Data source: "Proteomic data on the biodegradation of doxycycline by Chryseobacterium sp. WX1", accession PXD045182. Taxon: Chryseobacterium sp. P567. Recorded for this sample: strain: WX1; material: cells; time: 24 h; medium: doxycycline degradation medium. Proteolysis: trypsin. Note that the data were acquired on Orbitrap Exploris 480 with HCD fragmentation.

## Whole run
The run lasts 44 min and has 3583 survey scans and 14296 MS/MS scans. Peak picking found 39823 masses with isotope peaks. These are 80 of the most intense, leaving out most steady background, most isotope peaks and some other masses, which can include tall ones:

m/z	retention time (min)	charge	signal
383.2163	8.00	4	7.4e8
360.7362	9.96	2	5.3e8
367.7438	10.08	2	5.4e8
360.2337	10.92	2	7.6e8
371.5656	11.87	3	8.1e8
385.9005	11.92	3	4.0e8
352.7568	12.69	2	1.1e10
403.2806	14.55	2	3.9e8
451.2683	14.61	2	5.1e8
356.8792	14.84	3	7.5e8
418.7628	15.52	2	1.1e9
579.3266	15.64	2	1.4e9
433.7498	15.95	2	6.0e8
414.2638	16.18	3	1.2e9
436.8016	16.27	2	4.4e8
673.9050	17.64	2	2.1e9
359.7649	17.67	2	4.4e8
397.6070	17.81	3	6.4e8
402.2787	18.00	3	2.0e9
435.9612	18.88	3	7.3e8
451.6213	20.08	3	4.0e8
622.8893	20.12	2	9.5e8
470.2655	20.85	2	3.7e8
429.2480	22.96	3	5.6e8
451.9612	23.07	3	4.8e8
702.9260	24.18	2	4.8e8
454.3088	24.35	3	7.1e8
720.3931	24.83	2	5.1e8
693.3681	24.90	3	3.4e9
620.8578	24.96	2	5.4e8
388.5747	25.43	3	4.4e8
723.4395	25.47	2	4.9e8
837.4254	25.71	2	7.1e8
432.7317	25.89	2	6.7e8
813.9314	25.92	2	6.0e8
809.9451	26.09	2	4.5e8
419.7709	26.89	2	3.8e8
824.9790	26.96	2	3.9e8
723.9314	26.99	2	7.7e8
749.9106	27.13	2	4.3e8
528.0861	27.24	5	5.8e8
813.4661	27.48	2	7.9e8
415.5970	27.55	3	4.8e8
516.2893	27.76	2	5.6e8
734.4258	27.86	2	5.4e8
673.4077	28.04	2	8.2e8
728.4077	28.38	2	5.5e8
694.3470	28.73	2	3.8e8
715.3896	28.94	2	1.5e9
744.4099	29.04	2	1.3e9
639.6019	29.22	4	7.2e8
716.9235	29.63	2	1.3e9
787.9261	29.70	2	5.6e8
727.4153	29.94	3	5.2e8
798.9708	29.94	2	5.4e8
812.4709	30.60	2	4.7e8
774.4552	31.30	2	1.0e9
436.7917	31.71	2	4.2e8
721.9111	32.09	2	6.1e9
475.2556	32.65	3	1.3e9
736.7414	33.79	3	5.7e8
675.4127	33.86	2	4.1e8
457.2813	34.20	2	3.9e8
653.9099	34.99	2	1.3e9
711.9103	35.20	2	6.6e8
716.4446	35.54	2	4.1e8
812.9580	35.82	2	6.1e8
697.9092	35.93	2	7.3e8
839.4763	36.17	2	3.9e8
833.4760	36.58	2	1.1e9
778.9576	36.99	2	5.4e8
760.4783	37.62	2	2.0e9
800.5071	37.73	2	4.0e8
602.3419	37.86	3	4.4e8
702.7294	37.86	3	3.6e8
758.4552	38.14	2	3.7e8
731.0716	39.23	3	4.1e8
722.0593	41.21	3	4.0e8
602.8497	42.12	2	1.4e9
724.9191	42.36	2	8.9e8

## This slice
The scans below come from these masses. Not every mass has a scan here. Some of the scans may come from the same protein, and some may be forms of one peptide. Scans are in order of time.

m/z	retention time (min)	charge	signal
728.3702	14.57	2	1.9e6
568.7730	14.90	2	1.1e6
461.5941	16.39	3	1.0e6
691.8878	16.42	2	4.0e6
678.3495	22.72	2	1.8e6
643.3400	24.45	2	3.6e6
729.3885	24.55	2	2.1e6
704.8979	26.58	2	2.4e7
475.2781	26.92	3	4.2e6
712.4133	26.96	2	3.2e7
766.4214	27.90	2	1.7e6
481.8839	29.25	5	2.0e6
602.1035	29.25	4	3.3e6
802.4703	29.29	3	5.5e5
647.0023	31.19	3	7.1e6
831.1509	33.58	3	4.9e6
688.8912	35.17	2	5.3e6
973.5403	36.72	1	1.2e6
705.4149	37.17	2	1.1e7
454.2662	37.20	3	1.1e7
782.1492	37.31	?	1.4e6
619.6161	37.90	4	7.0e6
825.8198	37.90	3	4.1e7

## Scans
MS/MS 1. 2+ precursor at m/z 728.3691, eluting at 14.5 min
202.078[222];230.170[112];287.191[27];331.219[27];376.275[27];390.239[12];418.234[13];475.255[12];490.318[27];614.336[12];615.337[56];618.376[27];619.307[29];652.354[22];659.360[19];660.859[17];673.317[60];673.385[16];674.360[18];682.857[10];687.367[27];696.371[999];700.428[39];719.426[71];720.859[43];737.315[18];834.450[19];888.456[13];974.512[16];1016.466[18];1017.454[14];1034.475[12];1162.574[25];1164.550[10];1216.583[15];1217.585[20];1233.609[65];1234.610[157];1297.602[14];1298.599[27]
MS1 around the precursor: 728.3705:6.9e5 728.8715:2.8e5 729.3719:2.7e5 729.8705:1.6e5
Interpretation: [TMT6plex]-GMGM[Oxidation]DTQNK[TMT6plex] (probable)
From: histidine kinase (EU348_17770, A0A411DRG4, Chryseobacterium indologenes)
Peak labels: y1 at 376.275, y2 at 490.318, y3 at 618.376, y4 at 719.426, y5 at 834.450, b1 at 287.191, b2 at 418.234, b3 at 475.255, b5 at 737.315, y7-CH4SO at 974.512, b5-CH4SO at 673.317, b8-CH4SO at 1016.466, a2 at 390.239, precursor-CH4SO(2+) at 696.371, tag ion at 230.170

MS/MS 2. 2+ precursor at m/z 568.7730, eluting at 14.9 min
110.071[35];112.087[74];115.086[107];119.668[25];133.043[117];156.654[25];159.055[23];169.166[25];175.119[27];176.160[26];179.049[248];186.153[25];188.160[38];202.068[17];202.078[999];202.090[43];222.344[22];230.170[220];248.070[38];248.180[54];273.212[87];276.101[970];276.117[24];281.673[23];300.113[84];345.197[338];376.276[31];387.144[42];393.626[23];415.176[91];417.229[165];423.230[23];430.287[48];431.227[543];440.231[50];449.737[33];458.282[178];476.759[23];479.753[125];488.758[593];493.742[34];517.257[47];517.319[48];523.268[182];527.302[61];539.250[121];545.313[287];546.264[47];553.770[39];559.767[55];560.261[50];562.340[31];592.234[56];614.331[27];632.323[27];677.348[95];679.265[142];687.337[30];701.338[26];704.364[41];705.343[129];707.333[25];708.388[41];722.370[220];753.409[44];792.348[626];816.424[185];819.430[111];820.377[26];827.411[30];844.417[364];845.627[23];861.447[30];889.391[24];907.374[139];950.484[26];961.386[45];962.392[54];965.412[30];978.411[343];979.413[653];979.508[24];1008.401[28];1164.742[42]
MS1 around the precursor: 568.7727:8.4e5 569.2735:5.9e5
Interpretation: [TMT6plex]-DLSC[Carbamidomethyl]RPC[Carbamidomethyl] (confident)
From: Glycosyl transferase (EU348_18960, A0A411DUD3, Chryseobacterium indologenes)
Peak labels: y1 at 179.049, y2 at 276.101, y4 at 592.234, y5 at 679.265, y6 at 792.348, b1 at 345.197, b2 at 458.282, b3 at 545.313, b4 at 705.343, b5 at 861.447, b5(2+) at 431.227, b6(2+) at 479.753, y3-NH3 at 415.176, b3-H2O at 527.302, b4-H2O at 687.337, b5-NH3 at 844.417, a2 at 430.287, a3 at 517.319, a4 at 677.348, precursor-H2O(2+) at 559.767, precursor-NH3(2+) at 560.261, int. SC[Carbamidomethyl] at 248.070, int. LSC[Carbamidomethyl]R at 517.257, Imm-R-NH3 at 112.087, Imm-C(cam) at 133.043, tag ion at 230.170

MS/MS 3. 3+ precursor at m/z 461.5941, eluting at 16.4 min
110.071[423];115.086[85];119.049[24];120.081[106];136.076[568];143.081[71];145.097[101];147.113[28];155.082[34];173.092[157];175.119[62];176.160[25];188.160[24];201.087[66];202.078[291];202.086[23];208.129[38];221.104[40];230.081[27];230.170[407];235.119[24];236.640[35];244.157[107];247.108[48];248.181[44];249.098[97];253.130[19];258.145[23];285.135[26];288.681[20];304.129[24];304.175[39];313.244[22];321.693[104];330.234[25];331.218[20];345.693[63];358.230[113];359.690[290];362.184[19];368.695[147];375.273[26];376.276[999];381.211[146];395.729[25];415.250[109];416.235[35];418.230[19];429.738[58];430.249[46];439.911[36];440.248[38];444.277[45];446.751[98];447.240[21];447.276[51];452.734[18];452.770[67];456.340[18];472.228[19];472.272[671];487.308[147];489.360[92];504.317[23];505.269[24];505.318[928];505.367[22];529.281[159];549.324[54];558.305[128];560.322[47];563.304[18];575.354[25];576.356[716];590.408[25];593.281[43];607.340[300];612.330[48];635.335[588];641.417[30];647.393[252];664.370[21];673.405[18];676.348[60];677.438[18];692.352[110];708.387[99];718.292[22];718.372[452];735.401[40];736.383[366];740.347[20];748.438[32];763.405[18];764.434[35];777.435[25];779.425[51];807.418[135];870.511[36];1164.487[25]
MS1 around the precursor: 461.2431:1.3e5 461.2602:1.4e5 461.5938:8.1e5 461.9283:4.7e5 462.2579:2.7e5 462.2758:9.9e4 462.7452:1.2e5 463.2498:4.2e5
Interpretation: [TMT6plex]-QGGYTAAEK[TMT6plex] (confident)
From: NADH-quinone oxidoreductase subunit F (nuoF, A0A1Z3W898, Chryseobacterium indologenes)
Peak labels: y1 at 376.276, y2 at 505.318, y3 at 576.356, y3(2+) at 288.681, y4 at 647.393, y5 at 748.438, b1 at 358.230, b2 at 415.250, b3 at 472.272, b4 at 635.335, b5 at 736.383, b6 at 807.418, y2-H2O at 487.308, y2-H2O(2+) at 244.157, b5-H2O at 718.372, a1 at 330.234, a3 at 444.277, a4 at 607.340, a5 at 708.387, a6 at 779.425, int. AA-CO at 115.086, int. AA at 143.081, int. TA-CO at 145.097, int. TA-H2O at 155.082, int. TA at 173.092, int. AE at 201.087, Imm-Y at 136.076, tag ion at 230.170

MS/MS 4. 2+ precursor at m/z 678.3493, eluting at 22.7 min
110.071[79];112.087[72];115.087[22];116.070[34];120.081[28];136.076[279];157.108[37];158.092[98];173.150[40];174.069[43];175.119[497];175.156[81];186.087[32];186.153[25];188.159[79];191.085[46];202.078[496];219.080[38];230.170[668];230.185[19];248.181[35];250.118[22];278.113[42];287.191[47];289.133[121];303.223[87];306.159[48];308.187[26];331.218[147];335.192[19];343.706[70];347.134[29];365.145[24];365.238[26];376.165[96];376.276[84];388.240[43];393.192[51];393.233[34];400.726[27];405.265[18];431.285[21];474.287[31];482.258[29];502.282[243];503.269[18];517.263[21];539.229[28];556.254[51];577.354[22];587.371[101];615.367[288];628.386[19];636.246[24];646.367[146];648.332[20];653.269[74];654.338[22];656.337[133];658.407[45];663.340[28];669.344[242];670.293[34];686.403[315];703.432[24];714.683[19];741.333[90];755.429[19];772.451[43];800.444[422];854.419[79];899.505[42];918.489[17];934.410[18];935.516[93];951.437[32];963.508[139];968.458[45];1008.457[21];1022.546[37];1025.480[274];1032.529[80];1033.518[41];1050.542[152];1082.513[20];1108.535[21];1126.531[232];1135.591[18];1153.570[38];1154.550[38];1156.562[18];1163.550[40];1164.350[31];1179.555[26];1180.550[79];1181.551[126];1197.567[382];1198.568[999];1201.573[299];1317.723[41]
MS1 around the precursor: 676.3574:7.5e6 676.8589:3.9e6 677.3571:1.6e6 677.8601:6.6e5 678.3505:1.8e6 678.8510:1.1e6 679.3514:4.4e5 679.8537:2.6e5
Interpretation: [TMT6plex]-TGNLANYSMR (confident)
From: Thymidine kinase (tdk, A0AAD1DW02, Chryseobacterium indologenes)
Peak labels: y1 at 175.119, y2 at 306.159, y3 at 393.192, y4 at 556.254, y5 at 670.293, y6 at 741.333, y7 at 854.419, y8 at 968.458, y9 at 1025.480, b1 at 331.218, b2 at 388.240, b3 at 502.282, b4 at 615.367, b5 at 686.403, b6 at 800.444, b7 at 963.508, b8 at 1050.542, y1-H2O at 157.108, y1-NH3 at 158.092, y2-NH3 at 289.133, y3-NH3 at 376.165, y4-NH3 at 539.229, y5-NH3 at 653.269, y8-NH3 at 951.437, y9-NH3 at 1008.457, b8-H2O at 1032.529, b8-NH3 at 1033.518, a1 at 303.223, a3 at 474.287, a4 at 587.371, a5 at 658.407, a6 at 772.451, a7 at 935.516, a8 at 1022.546, precursor-H2O(2+) at 669.344, int. AN at 186.087, int. SM-CO at 191.085, int. SM at 219.080, int. NY-CO at 250.118, int. NY at 278.113, int. NYS-H2O at 347.134, int. NYS at 365.145, Imm-R-NH3 at 112.087, Imm-Y at 136.076, tag ion at 230.170

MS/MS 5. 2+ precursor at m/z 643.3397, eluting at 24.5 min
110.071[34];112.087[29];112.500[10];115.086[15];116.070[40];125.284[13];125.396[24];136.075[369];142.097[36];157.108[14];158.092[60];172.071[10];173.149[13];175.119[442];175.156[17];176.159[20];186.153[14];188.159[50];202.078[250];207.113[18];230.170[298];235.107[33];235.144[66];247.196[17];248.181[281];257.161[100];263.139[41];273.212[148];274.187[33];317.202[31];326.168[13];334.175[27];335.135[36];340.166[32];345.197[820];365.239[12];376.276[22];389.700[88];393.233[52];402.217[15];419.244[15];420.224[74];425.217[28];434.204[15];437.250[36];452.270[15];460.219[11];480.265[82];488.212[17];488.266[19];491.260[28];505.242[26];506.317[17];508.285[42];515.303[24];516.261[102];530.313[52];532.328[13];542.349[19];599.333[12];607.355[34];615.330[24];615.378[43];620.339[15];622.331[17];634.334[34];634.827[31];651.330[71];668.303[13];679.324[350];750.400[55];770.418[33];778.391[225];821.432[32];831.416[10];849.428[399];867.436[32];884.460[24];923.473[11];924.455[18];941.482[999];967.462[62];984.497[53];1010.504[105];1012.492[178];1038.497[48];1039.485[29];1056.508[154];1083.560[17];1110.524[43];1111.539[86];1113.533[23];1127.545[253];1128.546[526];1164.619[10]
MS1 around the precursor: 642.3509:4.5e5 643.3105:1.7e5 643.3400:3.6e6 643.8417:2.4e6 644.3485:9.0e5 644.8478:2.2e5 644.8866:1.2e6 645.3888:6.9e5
Interpretation: [TMT6plex]-N[Deamidated]GNYVAYVR (confident)
From: LURP-one-related family protein (EU348_15420, A0A411DQ60, Chryseobacterium indologenes)
Peak labels: y1 at 175.119, y2 at 274.187, y3 at 437.250, y4 at 508.285, y5 at 607.355, y6 at 770.418, y7 at 884.460, y8 at 941.482, b1 at 345.197, b2 at 402.217, b3 at 516.261, b4 at 679.324, b5 at 778.391, b6 at 849.428, b7 at 1012.492, y1-H2O at 157.108, y1-NH3 at 158.092, y2-NH3 at 257.161, y3-NH3 at 420.224, y4-NH3 at 491.260, y7-NH3 at 867.436, y8-NH3 at 924.455, b6-H2O at 831.416, a1 at 317.202, a3 at 488.266, a4 at 651.330, a5 at 750.400, a6 at 821.432, a7 at 984.497, precursor-H2O(2+) at 634.334, precursor-NH3(2+) at 634.827, int. GN at 172.071, int. AY-CO at 207.113, int. AY at 235.107, int. YV-CO at 235.144, int. YV at 263.139, int. YVA at 334.175, int. GNY at 335.135, int. GNYV at 434.204, Imm-R-NH3 at 112.087, Imm-Y at 136.075, tag ion at 230.170

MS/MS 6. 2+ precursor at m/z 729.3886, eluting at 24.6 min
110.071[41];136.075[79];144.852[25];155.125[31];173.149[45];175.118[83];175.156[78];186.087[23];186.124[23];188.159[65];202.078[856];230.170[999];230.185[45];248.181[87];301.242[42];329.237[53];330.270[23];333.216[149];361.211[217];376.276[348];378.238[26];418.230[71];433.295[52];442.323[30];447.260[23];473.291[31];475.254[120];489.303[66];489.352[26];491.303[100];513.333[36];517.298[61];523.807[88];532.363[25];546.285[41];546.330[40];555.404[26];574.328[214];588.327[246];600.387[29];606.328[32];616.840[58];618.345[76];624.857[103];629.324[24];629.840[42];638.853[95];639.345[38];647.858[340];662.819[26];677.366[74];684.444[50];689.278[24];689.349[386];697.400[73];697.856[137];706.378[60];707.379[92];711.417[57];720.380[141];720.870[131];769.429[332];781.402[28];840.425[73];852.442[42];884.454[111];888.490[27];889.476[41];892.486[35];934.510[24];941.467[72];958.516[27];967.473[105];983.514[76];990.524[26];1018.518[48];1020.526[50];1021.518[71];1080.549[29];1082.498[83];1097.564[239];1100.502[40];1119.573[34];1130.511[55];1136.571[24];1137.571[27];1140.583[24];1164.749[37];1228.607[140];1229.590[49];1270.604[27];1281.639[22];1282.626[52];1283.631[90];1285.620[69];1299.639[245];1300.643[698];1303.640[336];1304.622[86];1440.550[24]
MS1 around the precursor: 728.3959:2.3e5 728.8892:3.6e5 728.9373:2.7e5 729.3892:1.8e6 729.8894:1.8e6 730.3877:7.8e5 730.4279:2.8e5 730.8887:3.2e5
Interpretation: [TMT6plex]-MGVTYADDK[TMT6plex] (confident)
From: Nucleotidyltransferase (EU348_10155, A0A411DME7, Chryseobacterium indologenes)
Peak labels: y1 at 376.276, y2 at 491.303, y3 at 606.328, y4 at 677.366, y5 at 840.425, y6 at 941.467, y8 at 1097.564, b1 at 361.211, b2 at 418.230, b3 at 517.298, b4 at 618.345, b5 at 781.402, b6 at 852.442, b7 at 967.473, b8 at 1082.498, y2-H2O at 473.291, y8-NH3 at 1080.549, a1 at 333.216, a3 at 489.303, precursor-H2O(2+) at 720.380, precursor-NH3(2+) at 720.870, Imm-Y at 136.075, tag ion at 230.170

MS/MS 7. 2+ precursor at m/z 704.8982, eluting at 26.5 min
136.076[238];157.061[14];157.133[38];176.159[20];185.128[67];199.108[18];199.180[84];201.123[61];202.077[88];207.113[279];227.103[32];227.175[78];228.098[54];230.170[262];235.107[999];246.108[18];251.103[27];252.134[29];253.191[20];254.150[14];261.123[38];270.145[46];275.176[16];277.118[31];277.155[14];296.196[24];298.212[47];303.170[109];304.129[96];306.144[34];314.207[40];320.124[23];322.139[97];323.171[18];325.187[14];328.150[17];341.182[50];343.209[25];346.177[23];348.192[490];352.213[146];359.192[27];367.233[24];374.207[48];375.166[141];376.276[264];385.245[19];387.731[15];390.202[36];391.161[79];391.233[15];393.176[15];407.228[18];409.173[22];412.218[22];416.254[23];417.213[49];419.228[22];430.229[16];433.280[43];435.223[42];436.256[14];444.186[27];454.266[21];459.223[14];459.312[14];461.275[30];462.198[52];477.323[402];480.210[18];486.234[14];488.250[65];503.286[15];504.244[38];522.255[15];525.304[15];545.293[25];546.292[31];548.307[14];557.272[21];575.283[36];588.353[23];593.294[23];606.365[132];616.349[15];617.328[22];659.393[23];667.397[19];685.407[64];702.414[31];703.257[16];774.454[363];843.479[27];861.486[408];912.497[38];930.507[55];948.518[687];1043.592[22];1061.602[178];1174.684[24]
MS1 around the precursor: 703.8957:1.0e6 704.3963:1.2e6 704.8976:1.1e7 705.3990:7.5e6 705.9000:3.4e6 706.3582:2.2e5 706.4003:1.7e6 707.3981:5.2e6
Interpretation: YALLSSAPETK[TMT6plex] (confident)
From: Methionine--tRNA ligase (metG, A0A411DLZ0, Chryseobacterium indologenes)
Peak labels: y1 at 376.276, y2 at 477.323, y3 at 606.365, y5 at 774.454, y5(2+) at 387.731, y6 at 861.486, y7 at 948.518, y8 at 1061.602, y9 at 1174.684, b2 at 235.107, b3 at 348.192, b4 at 461.275, b5 at 548.307, y2-H2O at 459.312, y3-H2O at 588.353, y4-H2O at 685.407, y6-H2O at 843.479, y7-H2O at 930.507, y8-H2O at 1043.592, b6-H2O at 617.328, a2 at 207.113, a4 at 433.280, int. AL-CO at 157.133, int. AL at 185.128, int. PE-CO at 199.108, int. LL-CO at 199.180, int. LS at 201.123, int. PE at 227.103, int. LL at 227.175, int. SSA-H2O at 228.098, int. SSA at 246.108, int. LLS-H2O at 296.196, int. ALL at 298.212, int. LLS at 314.207, int. PET at 328.150, int. LSSA at 359.192, int. ALLS at 385.245, Imm-Y at 136.076, tag ion at 230.170

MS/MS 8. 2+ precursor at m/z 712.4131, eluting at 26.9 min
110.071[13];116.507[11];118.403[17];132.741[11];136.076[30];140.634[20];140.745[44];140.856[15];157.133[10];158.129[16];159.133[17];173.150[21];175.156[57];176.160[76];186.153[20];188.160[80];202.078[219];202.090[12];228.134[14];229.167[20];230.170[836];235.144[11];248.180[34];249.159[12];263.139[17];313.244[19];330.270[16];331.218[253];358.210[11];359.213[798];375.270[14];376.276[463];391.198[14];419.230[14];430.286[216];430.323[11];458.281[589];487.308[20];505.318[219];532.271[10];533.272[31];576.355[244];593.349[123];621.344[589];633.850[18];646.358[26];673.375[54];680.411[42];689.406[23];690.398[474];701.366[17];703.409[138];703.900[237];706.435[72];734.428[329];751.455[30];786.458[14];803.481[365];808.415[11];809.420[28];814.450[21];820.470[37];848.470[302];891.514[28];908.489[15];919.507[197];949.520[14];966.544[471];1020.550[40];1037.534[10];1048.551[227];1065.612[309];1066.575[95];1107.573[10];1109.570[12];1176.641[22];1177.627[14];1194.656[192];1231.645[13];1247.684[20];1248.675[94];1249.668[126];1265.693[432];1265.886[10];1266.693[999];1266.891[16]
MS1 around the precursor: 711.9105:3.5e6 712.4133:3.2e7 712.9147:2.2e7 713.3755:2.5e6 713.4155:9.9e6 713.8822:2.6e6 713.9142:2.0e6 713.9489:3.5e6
Interpretation: [TMT6plex]-EVYLNAEK[TMT6plex] (confident)
From: Anti-sigma factor (EU348_07990, A0A411DL88, Chryseobacterium indologenes)
Peak labels: y1 at 376.276, y2 at 505.318, y3 at 576.355, y4 at 690.398, y5 at 803.481, y6 at 966.544, y7 at 1065.612, b1 at 359.213, b2 at 458.281, b3 at 621.344, b4 at 734.428, b5 at 848.470, b6 at 919.507, b7 at 1048.551, y2-H2O at 487.308, y4-NH3 at 673.375, y5-NH3 at 786.458, y6-NH3 at 949.520, a1 at 331.218, a2 at 430.286, a3 at 593.349, a4 at 706.435, a5 at 820.470, a6 at 891.514, a7 at 1020.550, precursor-H2O(2+) at 703.409, precursor-NH3(2+) at 703.900, int. LN at 228.134, int. VY-CO at 235.144, int. VY at 263.139, int. YLN at 391.198, Imm-Y at 136.076, tag ion at 230.170

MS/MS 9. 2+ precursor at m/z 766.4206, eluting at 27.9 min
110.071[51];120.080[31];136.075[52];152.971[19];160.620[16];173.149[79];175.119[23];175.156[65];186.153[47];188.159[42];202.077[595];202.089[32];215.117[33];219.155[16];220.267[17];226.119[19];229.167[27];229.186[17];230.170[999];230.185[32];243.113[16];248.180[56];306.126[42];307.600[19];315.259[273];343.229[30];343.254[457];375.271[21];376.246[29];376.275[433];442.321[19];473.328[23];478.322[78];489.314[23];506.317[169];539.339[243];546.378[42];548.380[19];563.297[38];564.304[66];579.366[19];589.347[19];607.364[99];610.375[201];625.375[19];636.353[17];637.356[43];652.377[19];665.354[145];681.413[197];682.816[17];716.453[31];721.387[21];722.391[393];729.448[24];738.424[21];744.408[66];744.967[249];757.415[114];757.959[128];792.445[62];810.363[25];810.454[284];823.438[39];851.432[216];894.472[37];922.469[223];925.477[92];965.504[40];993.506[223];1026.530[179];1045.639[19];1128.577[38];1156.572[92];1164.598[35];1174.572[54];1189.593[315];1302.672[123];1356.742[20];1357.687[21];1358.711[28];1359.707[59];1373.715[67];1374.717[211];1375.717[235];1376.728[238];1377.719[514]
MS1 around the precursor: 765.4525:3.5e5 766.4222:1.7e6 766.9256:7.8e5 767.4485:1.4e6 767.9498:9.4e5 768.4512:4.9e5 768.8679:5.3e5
Interpretation: [TMT6plex]-LYTDEAAYK[TMT6plex] (confident)
From: histidine kinase (EU348_17770, A0A411DRG4, Chryseobacterium indologenes)
Peak labels: y1 at 376.275, y2 at 539.339, y3 at 610.375, y4 at 681.413, y5 at 810.454, y6 at 925.477, y7 at 1026.530, y8 at 1189.593, b1 at 343.254, b2 at 506.317, b3 at 607.364, b4 at 722.391, b5 at 851.432, b6 at 922.469, b7 at 993.506, b8 at 1156.572, y5-H2O at 792.445, a1 at 315.259, a2 at 478.322, a3 at 579.366, a5 at 823.438, a6 at 894.472, a8 at 1128.577, precursor-H2O(2+) at 757.415, Imm-Y at 136.075, tag ion at 230.170

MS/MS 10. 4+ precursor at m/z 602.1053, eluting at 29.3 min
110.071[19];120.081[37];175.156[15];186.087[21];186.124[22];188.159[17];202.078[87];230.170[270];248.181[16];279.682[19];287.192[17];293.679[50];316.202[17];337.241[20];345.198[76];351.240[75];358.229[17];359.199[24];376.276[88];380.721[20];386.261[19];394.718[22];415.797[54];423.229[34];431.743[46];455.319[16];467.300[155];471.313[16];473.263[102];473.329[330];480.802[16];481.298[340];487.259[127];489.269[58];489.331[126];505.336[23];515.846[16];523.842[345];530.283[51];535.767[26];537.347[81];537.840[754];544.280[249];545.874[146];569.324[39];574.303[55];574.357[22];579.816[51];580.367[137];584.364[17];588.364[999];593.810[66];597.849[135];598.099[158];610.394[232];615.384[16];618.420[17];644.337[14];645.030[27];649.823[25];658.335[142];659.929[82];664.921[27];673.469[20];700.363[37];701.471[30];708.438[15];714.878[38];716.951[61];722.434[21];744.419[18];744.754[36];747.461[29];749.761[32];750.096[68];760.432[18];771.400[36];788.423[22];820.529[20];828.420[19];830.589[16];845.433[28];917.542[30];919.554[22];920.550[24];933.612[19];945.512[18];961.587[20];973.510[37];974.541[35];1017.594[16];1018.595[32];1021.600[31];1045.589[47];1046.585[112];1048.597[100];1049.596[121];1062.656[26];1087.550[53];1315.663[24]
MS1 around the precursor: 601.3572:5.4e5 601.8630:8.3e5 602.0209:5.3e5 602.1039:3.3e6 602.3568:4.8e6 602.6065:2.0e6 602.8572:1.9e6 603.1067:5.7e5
Interpretation: [TMT6plex]-RAEMAGQNVEIFK[TMT6plex]PK[TMT6plex] (confident)
From: Thymidine kinase (tdk, A0AAD1DW02, Chryseobacterium indologenes)
Peak labels: y1 at 376.276, y2 at 473.329, y3 at 830.589, y3(2+) at 415.797, y4(2+) at 489.331, y5(2+) at 545.874, y6(2+) at 610.394, y7(2+) at 659.929, y8(2+) at 716.951, b3(2+) at 293.679, b4(2+) at 359.199, b5 at 788.423, b5(2+) at 394.718, b6(2+) at 423.229, b7 at 973.510, b7(2+) at 487.259, b8 at 1087.550, b8(2+) at 544.280, b9(2+) at 593.810, b10 at 1315.663, b10(2+) at 658.335, b11(2+) at 714.878, b13(3+) at 645.030, y2-H2O at 455.319, y8-NH3(2+) at 708.438, b3-NH3 at 569.324, b4-NH3 at 700.363, b5-NH3 at 771.400, b6-NH3 at 828.420, b8-NH3(2+) at 535.767, b10-NH3(2+) at 649.823, a5 at 760.432, a7 at 945.512, precursor-NH3(4+) at 597.849, int. VEIF at 489.269, int. IFK[TMT6plex] at 618.420, int. EIFK[TMT6plex] at 747.461, Imm-F at 120.081, tag ion at 230.170, precursor-NH3(4+) 13C at 598.099

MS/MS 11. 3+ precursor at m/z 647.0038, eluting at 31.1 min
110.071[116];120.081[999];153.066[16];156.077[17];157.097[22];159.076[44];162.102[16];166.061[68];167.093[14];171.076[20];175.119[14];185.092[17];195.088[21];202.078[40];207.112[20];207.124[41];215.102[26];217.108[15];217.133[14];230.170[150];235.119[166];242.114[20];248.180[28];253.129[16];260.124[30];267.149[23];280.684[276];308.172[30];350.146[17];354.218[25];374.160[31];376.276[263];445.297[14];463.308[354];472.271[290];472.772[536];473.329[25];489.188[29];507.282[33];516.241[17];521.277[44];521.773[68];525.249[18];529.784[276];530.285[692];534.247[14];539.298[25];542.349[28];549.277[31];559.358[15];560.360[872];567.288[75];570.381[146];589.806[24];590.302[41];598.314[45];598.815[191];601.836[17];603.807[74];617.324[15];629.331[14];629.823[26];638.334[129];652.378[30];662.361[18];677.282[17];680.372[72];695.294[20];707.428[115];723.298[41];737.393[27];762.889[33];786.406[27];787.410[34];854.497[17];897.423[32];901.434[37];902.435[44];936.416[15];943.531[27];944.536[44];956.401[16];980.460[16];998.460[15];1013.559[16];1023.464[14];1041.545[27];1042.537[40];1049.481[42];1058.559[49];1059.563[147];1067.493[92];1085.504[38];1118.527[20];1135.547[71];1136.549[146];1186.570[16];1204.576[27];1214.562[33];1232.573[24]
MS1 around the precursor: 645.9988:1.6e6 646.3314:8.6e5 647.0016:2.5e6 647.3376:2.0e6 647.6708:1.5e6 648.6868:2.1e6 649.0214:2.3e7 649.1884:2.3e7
Interpretation: TGTIGHIGC[Carbamidomethyl]TSFFPSK[TMT6plex] (confident)
From: DegT/DnrJ/EryC1/StrS family aminotransferase (EG352_10405, A0AAD0Z060, Chryseobacterium indologenes)
Peak labels: y1 at 376.276, y2 at 463.308, y3 at 560.360, y3(2+) at 280.684, y4 at 707.428, y4(2+) at 354.218, y5 at 854.497, b2 at 159.076, b3 at 260.124, b6 at 567.288, b7 at 680.372, b8 at 737.393, b9 at 897.423, b11 at 1085.504, b12 at 1232.573, y2-H2O at 445.297, y3-H2O at 542.349, b3-H2O at 242.114, b6-H2O at 549.277, b7-H2O at 662.361, b10-H2O at 980.460, b11-H2O at 1067.493, b11-H2O(2+) at 534.247, b12-H2O at 1214.562, a7 at 652.378, a12 at 1204.576, int. PS-CO at 157.097, int. GH-CO at 167.093, int. PS at 185.092, int. GH at 195.088, int. IGH at 308.172, Imm-H at 110.071, Imm-F at 120.081, tag ion at 230.170

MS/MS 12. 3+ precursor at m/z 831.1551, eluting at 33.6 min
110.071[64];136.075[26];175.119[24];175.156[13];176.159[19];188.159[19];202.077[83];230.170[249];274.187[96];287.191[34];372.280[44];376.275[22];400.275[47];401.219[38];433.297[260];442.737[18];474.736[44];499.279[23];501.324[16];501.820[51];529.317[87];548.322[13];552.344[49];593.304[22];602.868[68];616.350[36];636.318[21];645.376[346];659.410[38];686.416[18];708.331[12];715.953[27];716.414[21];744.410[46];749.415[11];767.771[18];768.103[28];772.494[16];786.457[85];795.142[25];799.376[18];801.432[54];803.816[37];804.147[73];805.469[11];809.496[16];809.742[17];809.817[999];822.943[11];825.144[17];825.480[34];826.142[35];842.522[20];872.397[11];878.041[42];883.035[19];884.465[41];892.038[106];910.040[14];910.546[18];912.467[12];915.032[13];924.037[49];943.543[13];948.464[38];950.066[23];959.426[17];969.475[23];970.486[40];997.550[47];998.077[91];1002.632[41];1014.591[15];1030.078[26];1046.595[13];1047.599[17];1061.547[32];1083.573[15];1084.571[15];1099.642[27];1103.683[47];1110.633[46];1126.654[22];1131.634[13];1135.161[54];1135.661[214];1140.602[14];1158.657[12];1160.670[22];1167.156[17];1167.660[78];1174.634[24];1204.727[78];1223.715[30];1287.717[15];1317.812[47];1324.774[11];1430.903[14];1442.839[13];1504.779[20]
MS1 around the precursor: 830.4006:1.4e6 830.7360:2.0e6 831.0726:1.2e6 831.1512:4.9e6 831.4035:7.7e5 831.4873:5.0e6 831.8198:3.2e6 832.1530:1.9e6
Interpretation: [TMT6plex]-GIESQGM[Oxidation]LLLTTK[TMT6plex]PDGK[TMT6plex] (confident)
From: Methionine--tRNA ligase (metG, A0A411DLZ0, Chryseobacterium indologenes)
Peak labels: y1 at 376.275, y2 at 433.297, y3 at 548.322, y4 at 645.376, y5 at 1002.632, y5(2+) at 501.820, y6 at 1103.683, y6(2+) at 552.344, y7 at 1204.727, y7(2+) at 602.868, y8 at 1317.812, y8(2+) at 659.410, y9 at 1430.903, y9(2+) at 715.953, y10(2+) at 772.494, y15(2+) at 1046.595, b1 at 287.191, b2 at 400.275, b3 at 529.317, b4 at 616.350, b5 at 744.410, b6 at 801.432, b7 at 948.464, b8 at 1061.547, b9 at 1174.634, b10 at 1287.717, b13(2+) at 924.037, b15(2+) at 1030.078, y15-CH4SO(2+) at 1014.591, b7-CH4SO at 884.465, b8-CH4SO at 997.550, b9-CH4SO at 1110.633, b10-CH4SO at 1223.715, b11-CH4SO at 1324.774, b13-H2O(2+) at 915.032, a2 at 372.280, a3 at 501.324, a5 at 716.414, precursor-CH4SO(3+) at 809.817, precursor-H2O(3+) at 825.144, precursor-NH3(3+) at 825.480, tag ion at 230.170

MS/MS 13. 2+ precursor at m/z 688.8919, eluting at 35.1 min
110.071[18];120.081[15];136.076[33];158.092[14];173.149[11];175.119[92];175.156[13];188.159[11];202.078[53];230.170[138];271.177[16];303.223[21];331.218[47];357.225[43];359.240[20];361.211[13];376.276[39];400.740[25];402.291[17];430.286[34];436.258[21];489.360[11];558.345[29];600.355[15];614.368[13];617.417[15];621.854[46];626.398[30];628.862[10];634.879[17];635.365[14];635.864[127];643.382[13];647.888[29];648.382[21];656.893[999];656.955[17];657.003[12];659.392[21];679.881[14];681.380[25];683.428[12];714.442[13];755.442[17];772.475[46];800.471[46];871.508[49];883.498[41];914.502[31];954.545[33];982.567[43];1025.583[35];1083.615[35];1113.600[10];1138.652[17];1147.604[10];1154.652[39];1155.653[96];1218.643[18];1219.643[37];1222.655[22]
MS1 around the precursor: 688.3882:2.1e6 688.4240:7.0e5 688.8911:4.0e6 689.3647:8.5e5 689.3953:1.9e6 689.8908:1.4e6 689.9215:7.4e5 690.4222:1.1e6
Interpretation: [TMT6plex]-TVQEIAM[Oxidation]ALR (probable)
From: chorismate mutase (EU348_21155, A0A411DT62, Chryseobacterium indologenes)
Peak labels: y1 at 175.119, y3 at 359.240, b1 at 331.218, b2 at 430.286, b3 at 558.345, b5 at 800.471, b6 at 871.508, y1-NH3 at 158.092, y2-NH3 at 271.177, y6-CH4SO at 626.398, y7-CH4SO at 755.442, y8-CH4SO at 883.498, y9-CH4SO at 982.567, b7-CH4SO at 954.545, b8-CH4SO at 1025.583, a1 at 303.223, a2 at 402.291, a5 at 772.475, precursor-CH4SO(2+) at 656.893, precursor-H2O(2+) at 679.881, tag ion at 230.170

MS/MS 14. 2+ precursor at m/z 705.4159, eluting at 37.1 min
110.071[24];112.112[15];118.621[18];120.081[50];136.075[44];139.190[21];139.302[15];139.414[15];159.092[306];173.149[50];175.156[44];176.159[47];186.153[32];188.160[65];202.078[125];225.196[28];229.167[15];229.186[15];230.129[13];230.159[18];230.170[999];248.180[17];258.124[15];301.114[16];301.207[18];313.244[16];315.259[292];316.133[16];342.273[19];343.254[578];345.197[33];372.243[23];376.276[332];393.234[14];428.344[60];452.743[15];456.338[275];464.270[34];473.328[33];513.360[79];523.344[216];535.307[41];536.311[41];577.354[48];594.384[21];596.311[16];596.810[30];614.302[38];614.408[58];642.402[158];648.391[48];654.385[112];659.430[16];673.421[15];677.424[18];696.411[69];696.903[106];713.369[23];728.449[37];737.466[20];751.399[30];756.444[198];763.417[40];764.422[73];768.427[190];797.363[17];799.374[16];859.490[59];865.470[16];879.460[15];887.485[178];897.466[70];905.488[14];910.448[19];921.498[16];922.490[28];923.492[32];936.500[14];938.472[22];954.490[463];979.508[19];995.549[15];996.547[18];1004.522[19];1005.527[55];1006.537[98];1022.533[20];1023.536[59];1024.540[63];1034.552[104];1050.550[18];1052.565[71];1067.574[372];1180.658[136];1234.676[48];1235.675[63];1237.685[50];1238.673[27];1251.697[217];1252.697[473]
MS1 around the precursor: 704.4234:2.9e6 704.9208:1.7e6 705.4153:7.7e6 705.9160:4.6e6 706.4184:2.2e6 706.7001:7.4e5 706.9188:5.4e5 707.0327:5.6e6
Interpretation: [TMT6plex]-LIGENMFK[TMT6plex] (confident)
From: histidine kinase (EU348_08015, A0A411DLB2, Chryseobacterium indologenes)
Peak labels: y1 at 376.276, y2 at 523.344, y3 at 654.385, y4 at 768.427, y5 at 897.466, y6 at 954.490, y7 at 1067.574, b1 at 343.254, b2 at 456.338, b3 at 513.360, b4 at 642.402, b5 at 756.444, b6 at 887.485, b7 at 1034.552, y4-NH3 at 751.399, y5-H2O at 879.460, y7-NH3 at 1050.550, a1 at 315.259, a2 at 428.344, a4 at 614.408, a5 at 728.449, a6 at 859.490, precursor-H2O(2+) at 696.411, precursor-NH3(2+) at 696.903, int. GEN at 301.114, Imm-F at 120.081, tag ion at 230.170

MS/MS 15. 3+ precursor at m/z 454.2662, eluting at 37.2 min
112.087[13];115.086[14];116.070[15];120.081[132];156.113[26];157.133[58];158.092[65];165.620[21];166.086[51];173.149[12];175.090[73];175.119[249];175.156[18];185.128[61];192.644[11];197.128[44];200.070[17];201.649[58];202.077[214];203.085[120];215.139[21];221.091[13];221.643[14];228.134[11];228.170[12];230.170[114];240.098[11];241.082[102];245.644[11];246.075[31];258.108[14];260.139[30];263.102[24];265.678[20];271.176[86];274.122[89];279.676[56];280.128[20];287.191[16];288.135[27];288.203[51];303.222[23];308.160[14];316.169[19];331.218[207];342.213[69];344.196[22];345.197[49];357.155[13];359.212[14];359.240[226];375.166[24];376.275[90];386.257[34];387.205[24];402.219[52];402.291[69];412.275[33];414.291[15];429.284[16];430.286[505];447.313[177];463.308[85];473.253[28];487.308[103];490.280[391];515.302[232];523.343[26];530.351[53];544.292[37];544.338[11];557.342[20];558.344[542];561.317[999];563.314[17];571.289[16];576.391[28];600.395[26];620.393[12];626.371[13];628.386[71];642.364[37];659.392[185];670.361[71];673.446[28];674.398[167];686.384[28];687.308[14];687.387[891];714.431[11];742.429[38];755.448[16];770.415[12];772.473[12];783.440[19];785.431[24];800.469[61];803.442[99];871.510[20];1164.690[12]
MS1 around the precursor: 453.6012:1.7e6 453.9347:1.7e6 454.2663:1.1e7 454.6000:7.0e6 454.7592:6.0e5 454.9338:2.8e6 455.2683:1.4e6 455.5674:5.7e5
Compared with scan 13, the neutral mass is about 15.99 Da lighter. The peaks in common include that scan's b1, b2, b3, b5, b6, y1 and y3.
Interpretation: [TMT6plex]-TVQEIAMALR (confident)
From: chorismate mutase (EU348_21155, A0A411DT62, Chryseobacterium indologenes)
Peak labels: y1 at 175.119, y2 at 288.203, y3 at 359.240, y4 at 490.280, y4(2+) at 245.644, y5 at 561.317, y6 at 674.398, y7 at 803.442, y9(3+) at 344.196, b1 at 331.218, b2 at 430.286, b3 at 558.344, b4 at 687.387, b5 at 800.469, b6 at 871.510, y1-NH3 at 158.092, y2-NH3 at 271.176, y3-NH3 at 342.213, y4-NH3 at 473.253, y5-NH3 at 544.292, y7-H2O at 785.431, b2-H2O at 412.275, b4-NH3 at 670.361, b5-NH3 at 783.440, a1 at 303.222, a2 at 402.291, a3 at 530.351, a4 at 659.392, a5 at 772.473, int. IA-CO at 157.133, int. AM-CO at 175.090, int. IA at 185.128, int. AM at 203.085, int. VQ at 228.134, int. QE-H2O at 240.098, int. QE at 258.108, int. AMA at 274.122, int. IAM at 316.169, int. IAMA at 387.205, Imm-R-NH3 at 112.087, tag ion at 230.170

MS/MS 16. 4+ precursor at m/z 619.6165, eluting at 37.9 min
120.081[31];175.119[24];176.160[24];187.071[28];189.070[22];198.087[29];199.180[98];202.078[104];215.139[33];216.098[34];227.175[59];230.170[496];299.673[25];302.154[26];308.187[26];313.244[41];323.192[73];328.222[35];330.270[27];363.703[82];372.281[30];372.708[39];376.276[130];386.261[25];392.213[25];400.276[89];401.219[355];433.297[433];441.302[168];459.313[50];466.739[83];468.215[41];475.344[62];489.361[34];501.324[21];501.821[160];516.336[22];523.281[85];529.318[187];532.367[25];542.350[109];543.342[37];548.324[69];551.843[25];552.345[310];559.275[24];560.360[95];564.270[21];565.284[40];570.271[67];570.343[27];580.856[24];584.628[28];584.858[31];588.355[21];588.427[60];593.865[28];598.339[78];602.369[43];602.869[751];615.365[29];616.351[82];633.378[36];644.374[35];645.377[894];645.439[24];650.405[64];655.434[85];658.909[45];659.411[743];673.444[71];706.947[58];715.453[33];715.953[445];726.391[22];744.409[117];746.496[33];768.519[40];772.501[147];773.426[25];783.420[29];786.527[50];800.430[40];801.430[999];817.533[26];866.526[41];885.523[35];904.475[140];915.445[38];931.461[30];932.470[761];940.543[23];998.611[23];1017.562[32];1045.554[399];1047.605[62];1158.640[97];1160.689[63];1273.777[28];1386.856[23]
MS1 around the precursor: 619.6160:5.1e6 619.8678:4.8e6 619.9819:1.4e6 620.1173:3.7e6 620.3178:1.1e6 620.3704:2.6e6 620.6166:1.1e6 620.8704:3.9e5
Relative to scan 12, the neutral mass is about 16.01 Da lighter. Shared peaks include that scan's y3, y4, y5(2+), y6(2+), y7(2+), y8(2+), y9(2+) and y10(2+). Shifted by that mass: scan 12's b7 to 932.470, b8 to 1045.554, b9 to 1158.640.
Interpretation: [TMT6plex]-GIESQGMLLLTTK[TMT6plex]PDGK[TMT6plex] (confident)
From: Methionine--tRNA ligase (metG, A0A411DLZ0, Chryseobacterium indologenes)
Peak labels: y1 at 376.276, y2 at 433.297, y3 at 548.324, y4 at 645.377, y4(2+) at 323.192, y5(2+) at 501.821, y6(2+) at 552.345, y7(2+) at 602.869, y8(2+) at 659.411, y9(2+) at 715.953, y10(2+) at 772.501, y12(2+) at 866.526, b2 at 400.276, b3 at 529.318, b4 at 616.351, b5 at 744.409, b6 at 801.430, b7 at 932.470, b8 at 1045.554, b9 at 1158.640, y6-H2O(2+) at 543.342, y7-H2O(2+) at 593.865, y8-H2O(2+) at 650.405, y9-H2O(2+) at 706.947, b4-H2O at 598.339, b6-H2O at 783.420, b7-NH3 at 915.445, a2 at 372.281, a3 at 501.324, a4 at 588.355, a7 at 904.475, a8 at 1017.562, precursor-NH3(4+) at 615.365, int. GM at 189.070, int. SQ-H2O at 198.087, int. LL-CO at 199.180, int. LT at 215.139, int. SQ at 216.098, int. LL at 227.175, int. GML at 302.154, int. LLT at 328.222, int. TK[TMT6plex]-H2O at 441.302, int. TK[TMT6plex] at 459.313, int. TTK[TMT6plex]-H2O at 542.350, int. TTK[TMT6plex] at 560.360, int. K[TMT6plex]PD at 570.343, int. LTTK[TMT6plex] at 673.444, tag ion at 230.170

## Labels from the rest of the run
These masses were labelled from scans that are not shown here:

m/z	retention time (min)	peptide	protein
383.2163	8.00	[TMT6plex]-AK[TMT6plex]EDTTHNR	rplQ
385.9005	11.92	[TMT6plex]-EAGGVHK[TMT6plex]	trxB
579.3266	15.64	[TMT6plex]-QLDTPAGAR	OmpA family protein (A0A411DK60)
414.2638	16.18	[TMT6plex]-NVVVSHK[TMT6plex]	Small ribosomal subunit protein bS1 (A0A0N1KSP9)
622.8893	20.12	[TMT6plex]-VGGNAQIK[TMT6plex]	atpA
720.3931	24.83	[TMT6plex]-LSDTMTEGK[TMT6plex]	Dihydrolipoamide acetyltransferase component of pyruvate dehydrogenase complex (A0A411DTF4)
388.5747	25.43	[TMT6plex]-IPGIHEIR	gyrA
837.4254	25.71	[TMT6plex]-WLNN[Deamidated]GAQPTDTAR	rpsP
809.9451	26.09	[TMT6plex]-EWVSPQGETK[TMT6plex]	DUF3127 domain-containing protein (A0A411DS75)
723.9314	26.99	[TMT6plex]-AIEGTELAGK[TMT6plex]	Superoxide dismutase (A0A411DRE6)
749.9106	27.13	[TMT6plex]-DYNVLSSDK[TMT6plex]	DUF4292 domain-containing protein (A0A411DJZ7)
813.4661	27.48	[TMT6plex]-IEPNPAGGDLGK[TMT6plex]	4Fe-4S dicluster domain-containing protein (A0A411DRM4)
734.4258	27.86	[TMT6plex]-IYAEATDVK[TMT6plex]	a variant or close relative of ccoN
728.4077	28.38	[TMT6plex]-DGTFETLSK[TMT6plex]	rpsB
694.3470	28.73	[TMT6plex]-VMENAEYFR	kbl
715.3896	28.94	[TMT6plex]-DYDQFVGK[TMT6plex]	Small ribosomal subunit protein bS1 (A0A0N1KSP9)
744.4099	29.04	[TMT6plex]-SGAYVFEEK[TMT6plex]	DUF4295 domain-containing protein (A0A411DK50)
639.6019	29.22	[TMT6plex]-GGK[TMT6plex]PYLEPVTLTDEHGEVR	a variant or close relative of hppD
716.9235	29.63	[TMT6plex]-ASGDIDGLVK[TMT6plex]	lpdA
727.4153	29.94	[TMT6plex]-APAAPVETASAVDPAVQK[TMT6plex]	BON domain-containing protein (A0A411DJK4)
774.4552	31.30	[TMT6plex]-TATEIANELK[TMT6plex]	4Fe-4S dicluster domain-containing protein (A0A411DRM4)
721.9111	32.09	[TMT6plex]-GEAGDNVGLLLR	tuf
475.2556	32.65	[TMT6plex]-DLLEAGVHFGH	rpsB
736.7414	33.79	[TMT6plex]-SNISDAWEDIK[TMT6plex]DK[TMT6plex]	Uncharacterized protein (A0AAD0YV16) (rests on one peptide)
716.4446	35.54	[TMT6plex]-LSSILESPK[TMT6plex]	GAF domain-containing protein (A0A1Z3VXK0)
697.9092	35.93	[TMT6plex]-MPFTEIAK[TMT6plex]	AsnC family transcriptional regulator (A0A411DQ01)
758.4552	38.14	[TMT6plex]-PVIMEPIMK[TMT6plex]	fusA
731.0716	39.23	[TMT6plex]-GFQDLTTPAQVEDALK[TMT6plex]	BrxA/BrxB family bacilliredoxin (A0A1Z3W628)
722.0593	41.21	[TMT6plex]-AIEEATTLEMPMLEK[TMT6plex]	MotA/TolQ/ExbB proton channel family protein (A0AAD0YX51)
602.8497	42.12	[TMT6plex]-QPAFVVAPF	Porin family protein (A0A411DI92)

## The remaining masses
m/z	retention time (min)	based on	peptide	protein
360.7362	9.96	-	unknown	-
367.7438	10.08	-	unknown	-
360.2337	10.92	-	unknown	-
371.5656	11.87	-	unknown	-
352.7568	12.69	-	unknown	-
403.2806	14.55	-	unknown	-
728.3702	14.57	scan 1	[TMT6plex]-GMGM[Oxidation]DTQNK[TMT6plex]	histidine kinase (A0A411DRG4)
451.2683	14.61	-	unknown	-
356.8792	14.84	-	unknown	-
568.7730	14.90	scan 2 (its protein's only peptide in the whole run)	[TMT6plex]-DLSC[Carbamidomethyl]RPC[Carbamidomethyl]	Glycosyl transferase (A0A411DUD3) (rests on one peptide)
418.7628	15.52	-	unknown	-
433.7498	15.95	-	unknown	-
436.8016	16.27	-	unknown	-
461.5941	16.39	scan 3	[TMT6plex]-QGGYTAAEK[TMT6plex]	nuoF
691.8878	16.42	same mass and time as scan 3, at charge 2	[TMT6plex]-QGGYTAAEK[TMT6plex]	nuoF
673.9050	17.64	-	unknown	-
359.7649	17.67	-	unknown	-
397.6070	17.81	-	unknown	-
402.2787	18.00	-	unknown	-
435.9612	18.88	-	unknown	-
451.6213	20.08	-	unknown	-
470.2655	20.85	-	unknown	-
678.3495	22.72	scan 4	[TMT6plex]-TGNLANYSMR	tdk
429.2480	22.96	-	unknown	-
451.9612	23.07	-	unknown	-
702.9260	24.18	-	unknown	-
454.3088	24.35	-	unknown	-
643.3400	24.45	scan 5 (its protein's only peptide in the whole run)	[TMT6plex]-N[Deamidated]GNYVAYVR	LURP-one-related family protein (A0A411DQ60) (rests on one peptide)
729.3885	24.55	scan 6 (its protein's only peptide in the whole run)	[TMT6plex]-MGVTYADDK[TMT6plex]	Nucleotidyltransferase (A0A411DME7) (rests on one peptide)
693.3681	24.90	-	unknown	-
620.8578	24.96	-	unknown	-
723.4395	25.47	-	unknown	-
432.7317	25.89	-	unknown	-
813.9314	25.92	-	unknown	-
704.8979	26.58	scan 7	YALLSSAPETK[TMT6plex]	metG
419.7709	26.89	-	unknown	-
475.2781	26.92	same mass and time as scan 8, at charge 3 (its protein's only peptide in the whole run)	[TMT6plex]-EVYLNAEK[TMT6plex]	Anti-sigma factor (A0A411DL88) (rests on one peptide)
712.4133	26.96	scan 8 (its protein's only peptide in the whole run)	[TMT6plex]-EVYLNAEK[TMT6plex]	Anti-sigma factor (A0A411DL88) (rests on one peptide)
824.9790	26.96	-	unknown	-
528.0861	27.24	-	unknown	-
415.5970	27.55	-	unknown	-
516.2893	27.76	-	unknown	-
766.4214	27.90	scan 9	[TMT6plex]-LYTDEAAYK[TMT6plex]	histidine kinase (A0A411DRG4)
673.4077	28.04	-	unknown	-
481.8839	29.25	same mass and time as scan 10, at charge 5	[TMT6plex]-RAEMAGQNVEIFK[TMT6plex]PK[TMT6plex]	tdk
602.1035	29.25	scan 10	[TMT6plex]-RAEMAGQNVEIFK[TMT6plex]PK[TMT6plex]	tdk
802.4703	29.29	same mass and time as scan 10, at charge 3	[TMT6plex]-RAEMAGQNVEIFK[TMT6plex]PK[TMT6plex]	tdk
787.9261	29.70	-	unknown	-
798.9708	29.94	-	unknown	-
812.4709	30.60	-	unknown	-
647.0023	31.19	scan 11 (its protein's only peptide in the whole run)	TGTIGHIGC[Carbamidomethyl]TSFFPSK[TMT6plex]	DegT/DnrJ/EryC1/StrS family aminotransferase (A0AAD0Z060) (rests on one peptide)
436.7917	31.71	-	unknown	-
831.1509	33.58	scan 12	[TMT6plex]-GIESQGM[Oxidation]LLLTTK[TMT6plex]PDGK[TMT6plex]	metG
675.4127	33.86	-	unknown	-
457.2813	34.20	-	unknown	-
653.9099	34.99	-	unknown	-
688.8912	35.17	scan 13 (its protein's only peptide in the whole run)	[TMT6plex]-TVQEIAM[Oxidation]ALR	chorismate mutase (A0A411DT62) (rests on one peptide)
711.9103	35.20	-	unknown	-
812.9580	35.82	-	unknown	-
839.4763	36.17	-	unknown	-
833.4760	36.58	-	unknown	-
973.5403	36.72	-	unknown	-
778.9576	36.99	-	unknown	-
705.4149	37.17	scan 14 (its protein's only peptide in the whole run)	[TMT6plex]-LIGENMFK[TMT6plex]	histidine kinase (A0A411DLB2) (rests on one peptide)
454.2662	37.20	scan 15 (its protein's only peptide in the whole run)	[TMT6plex]-TVQEIAMALR	chorismate mutase (A0A411DT62) (rests on one peptide)
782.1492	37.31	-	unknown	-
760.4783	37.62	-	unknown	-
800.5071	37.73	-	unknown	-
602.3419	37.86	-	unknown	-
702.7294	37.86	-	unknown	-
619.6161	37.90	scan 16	[TMT6plex]-GIESQGMLLLTTK[TMT6plex]PDGK[TMT6plex]	metG
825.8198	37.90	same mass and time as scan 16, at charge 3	[TMT6plex]-GIESQGMLLLTTK[TMT6plex]PDGK[TMT6plex]	metG
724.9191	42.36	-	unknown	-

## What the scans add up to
- Scans 1 and 9: 2 peptides of histidine kinase (EU348_17770, A0A411DRG4, Chryseobacterium indologenes). These scans cover residues 124-132 and 448-456 of its 514 residues.
- Scans 4 and 10: 2 peptides of Thymidine kinase (tdk, A0AAD1DW02, Chryseobacterium indologenes). These scans cover residues 37-51 and 153-162 of its 195 residues.
- Scans 7, 12 and 16: 2 peptides of Methionine--tRNA ligase (metG, A0A411DLZ0, Chryseobacterium indologenes). These scans cover residues 360-370 and 644-660 of its 678 residues.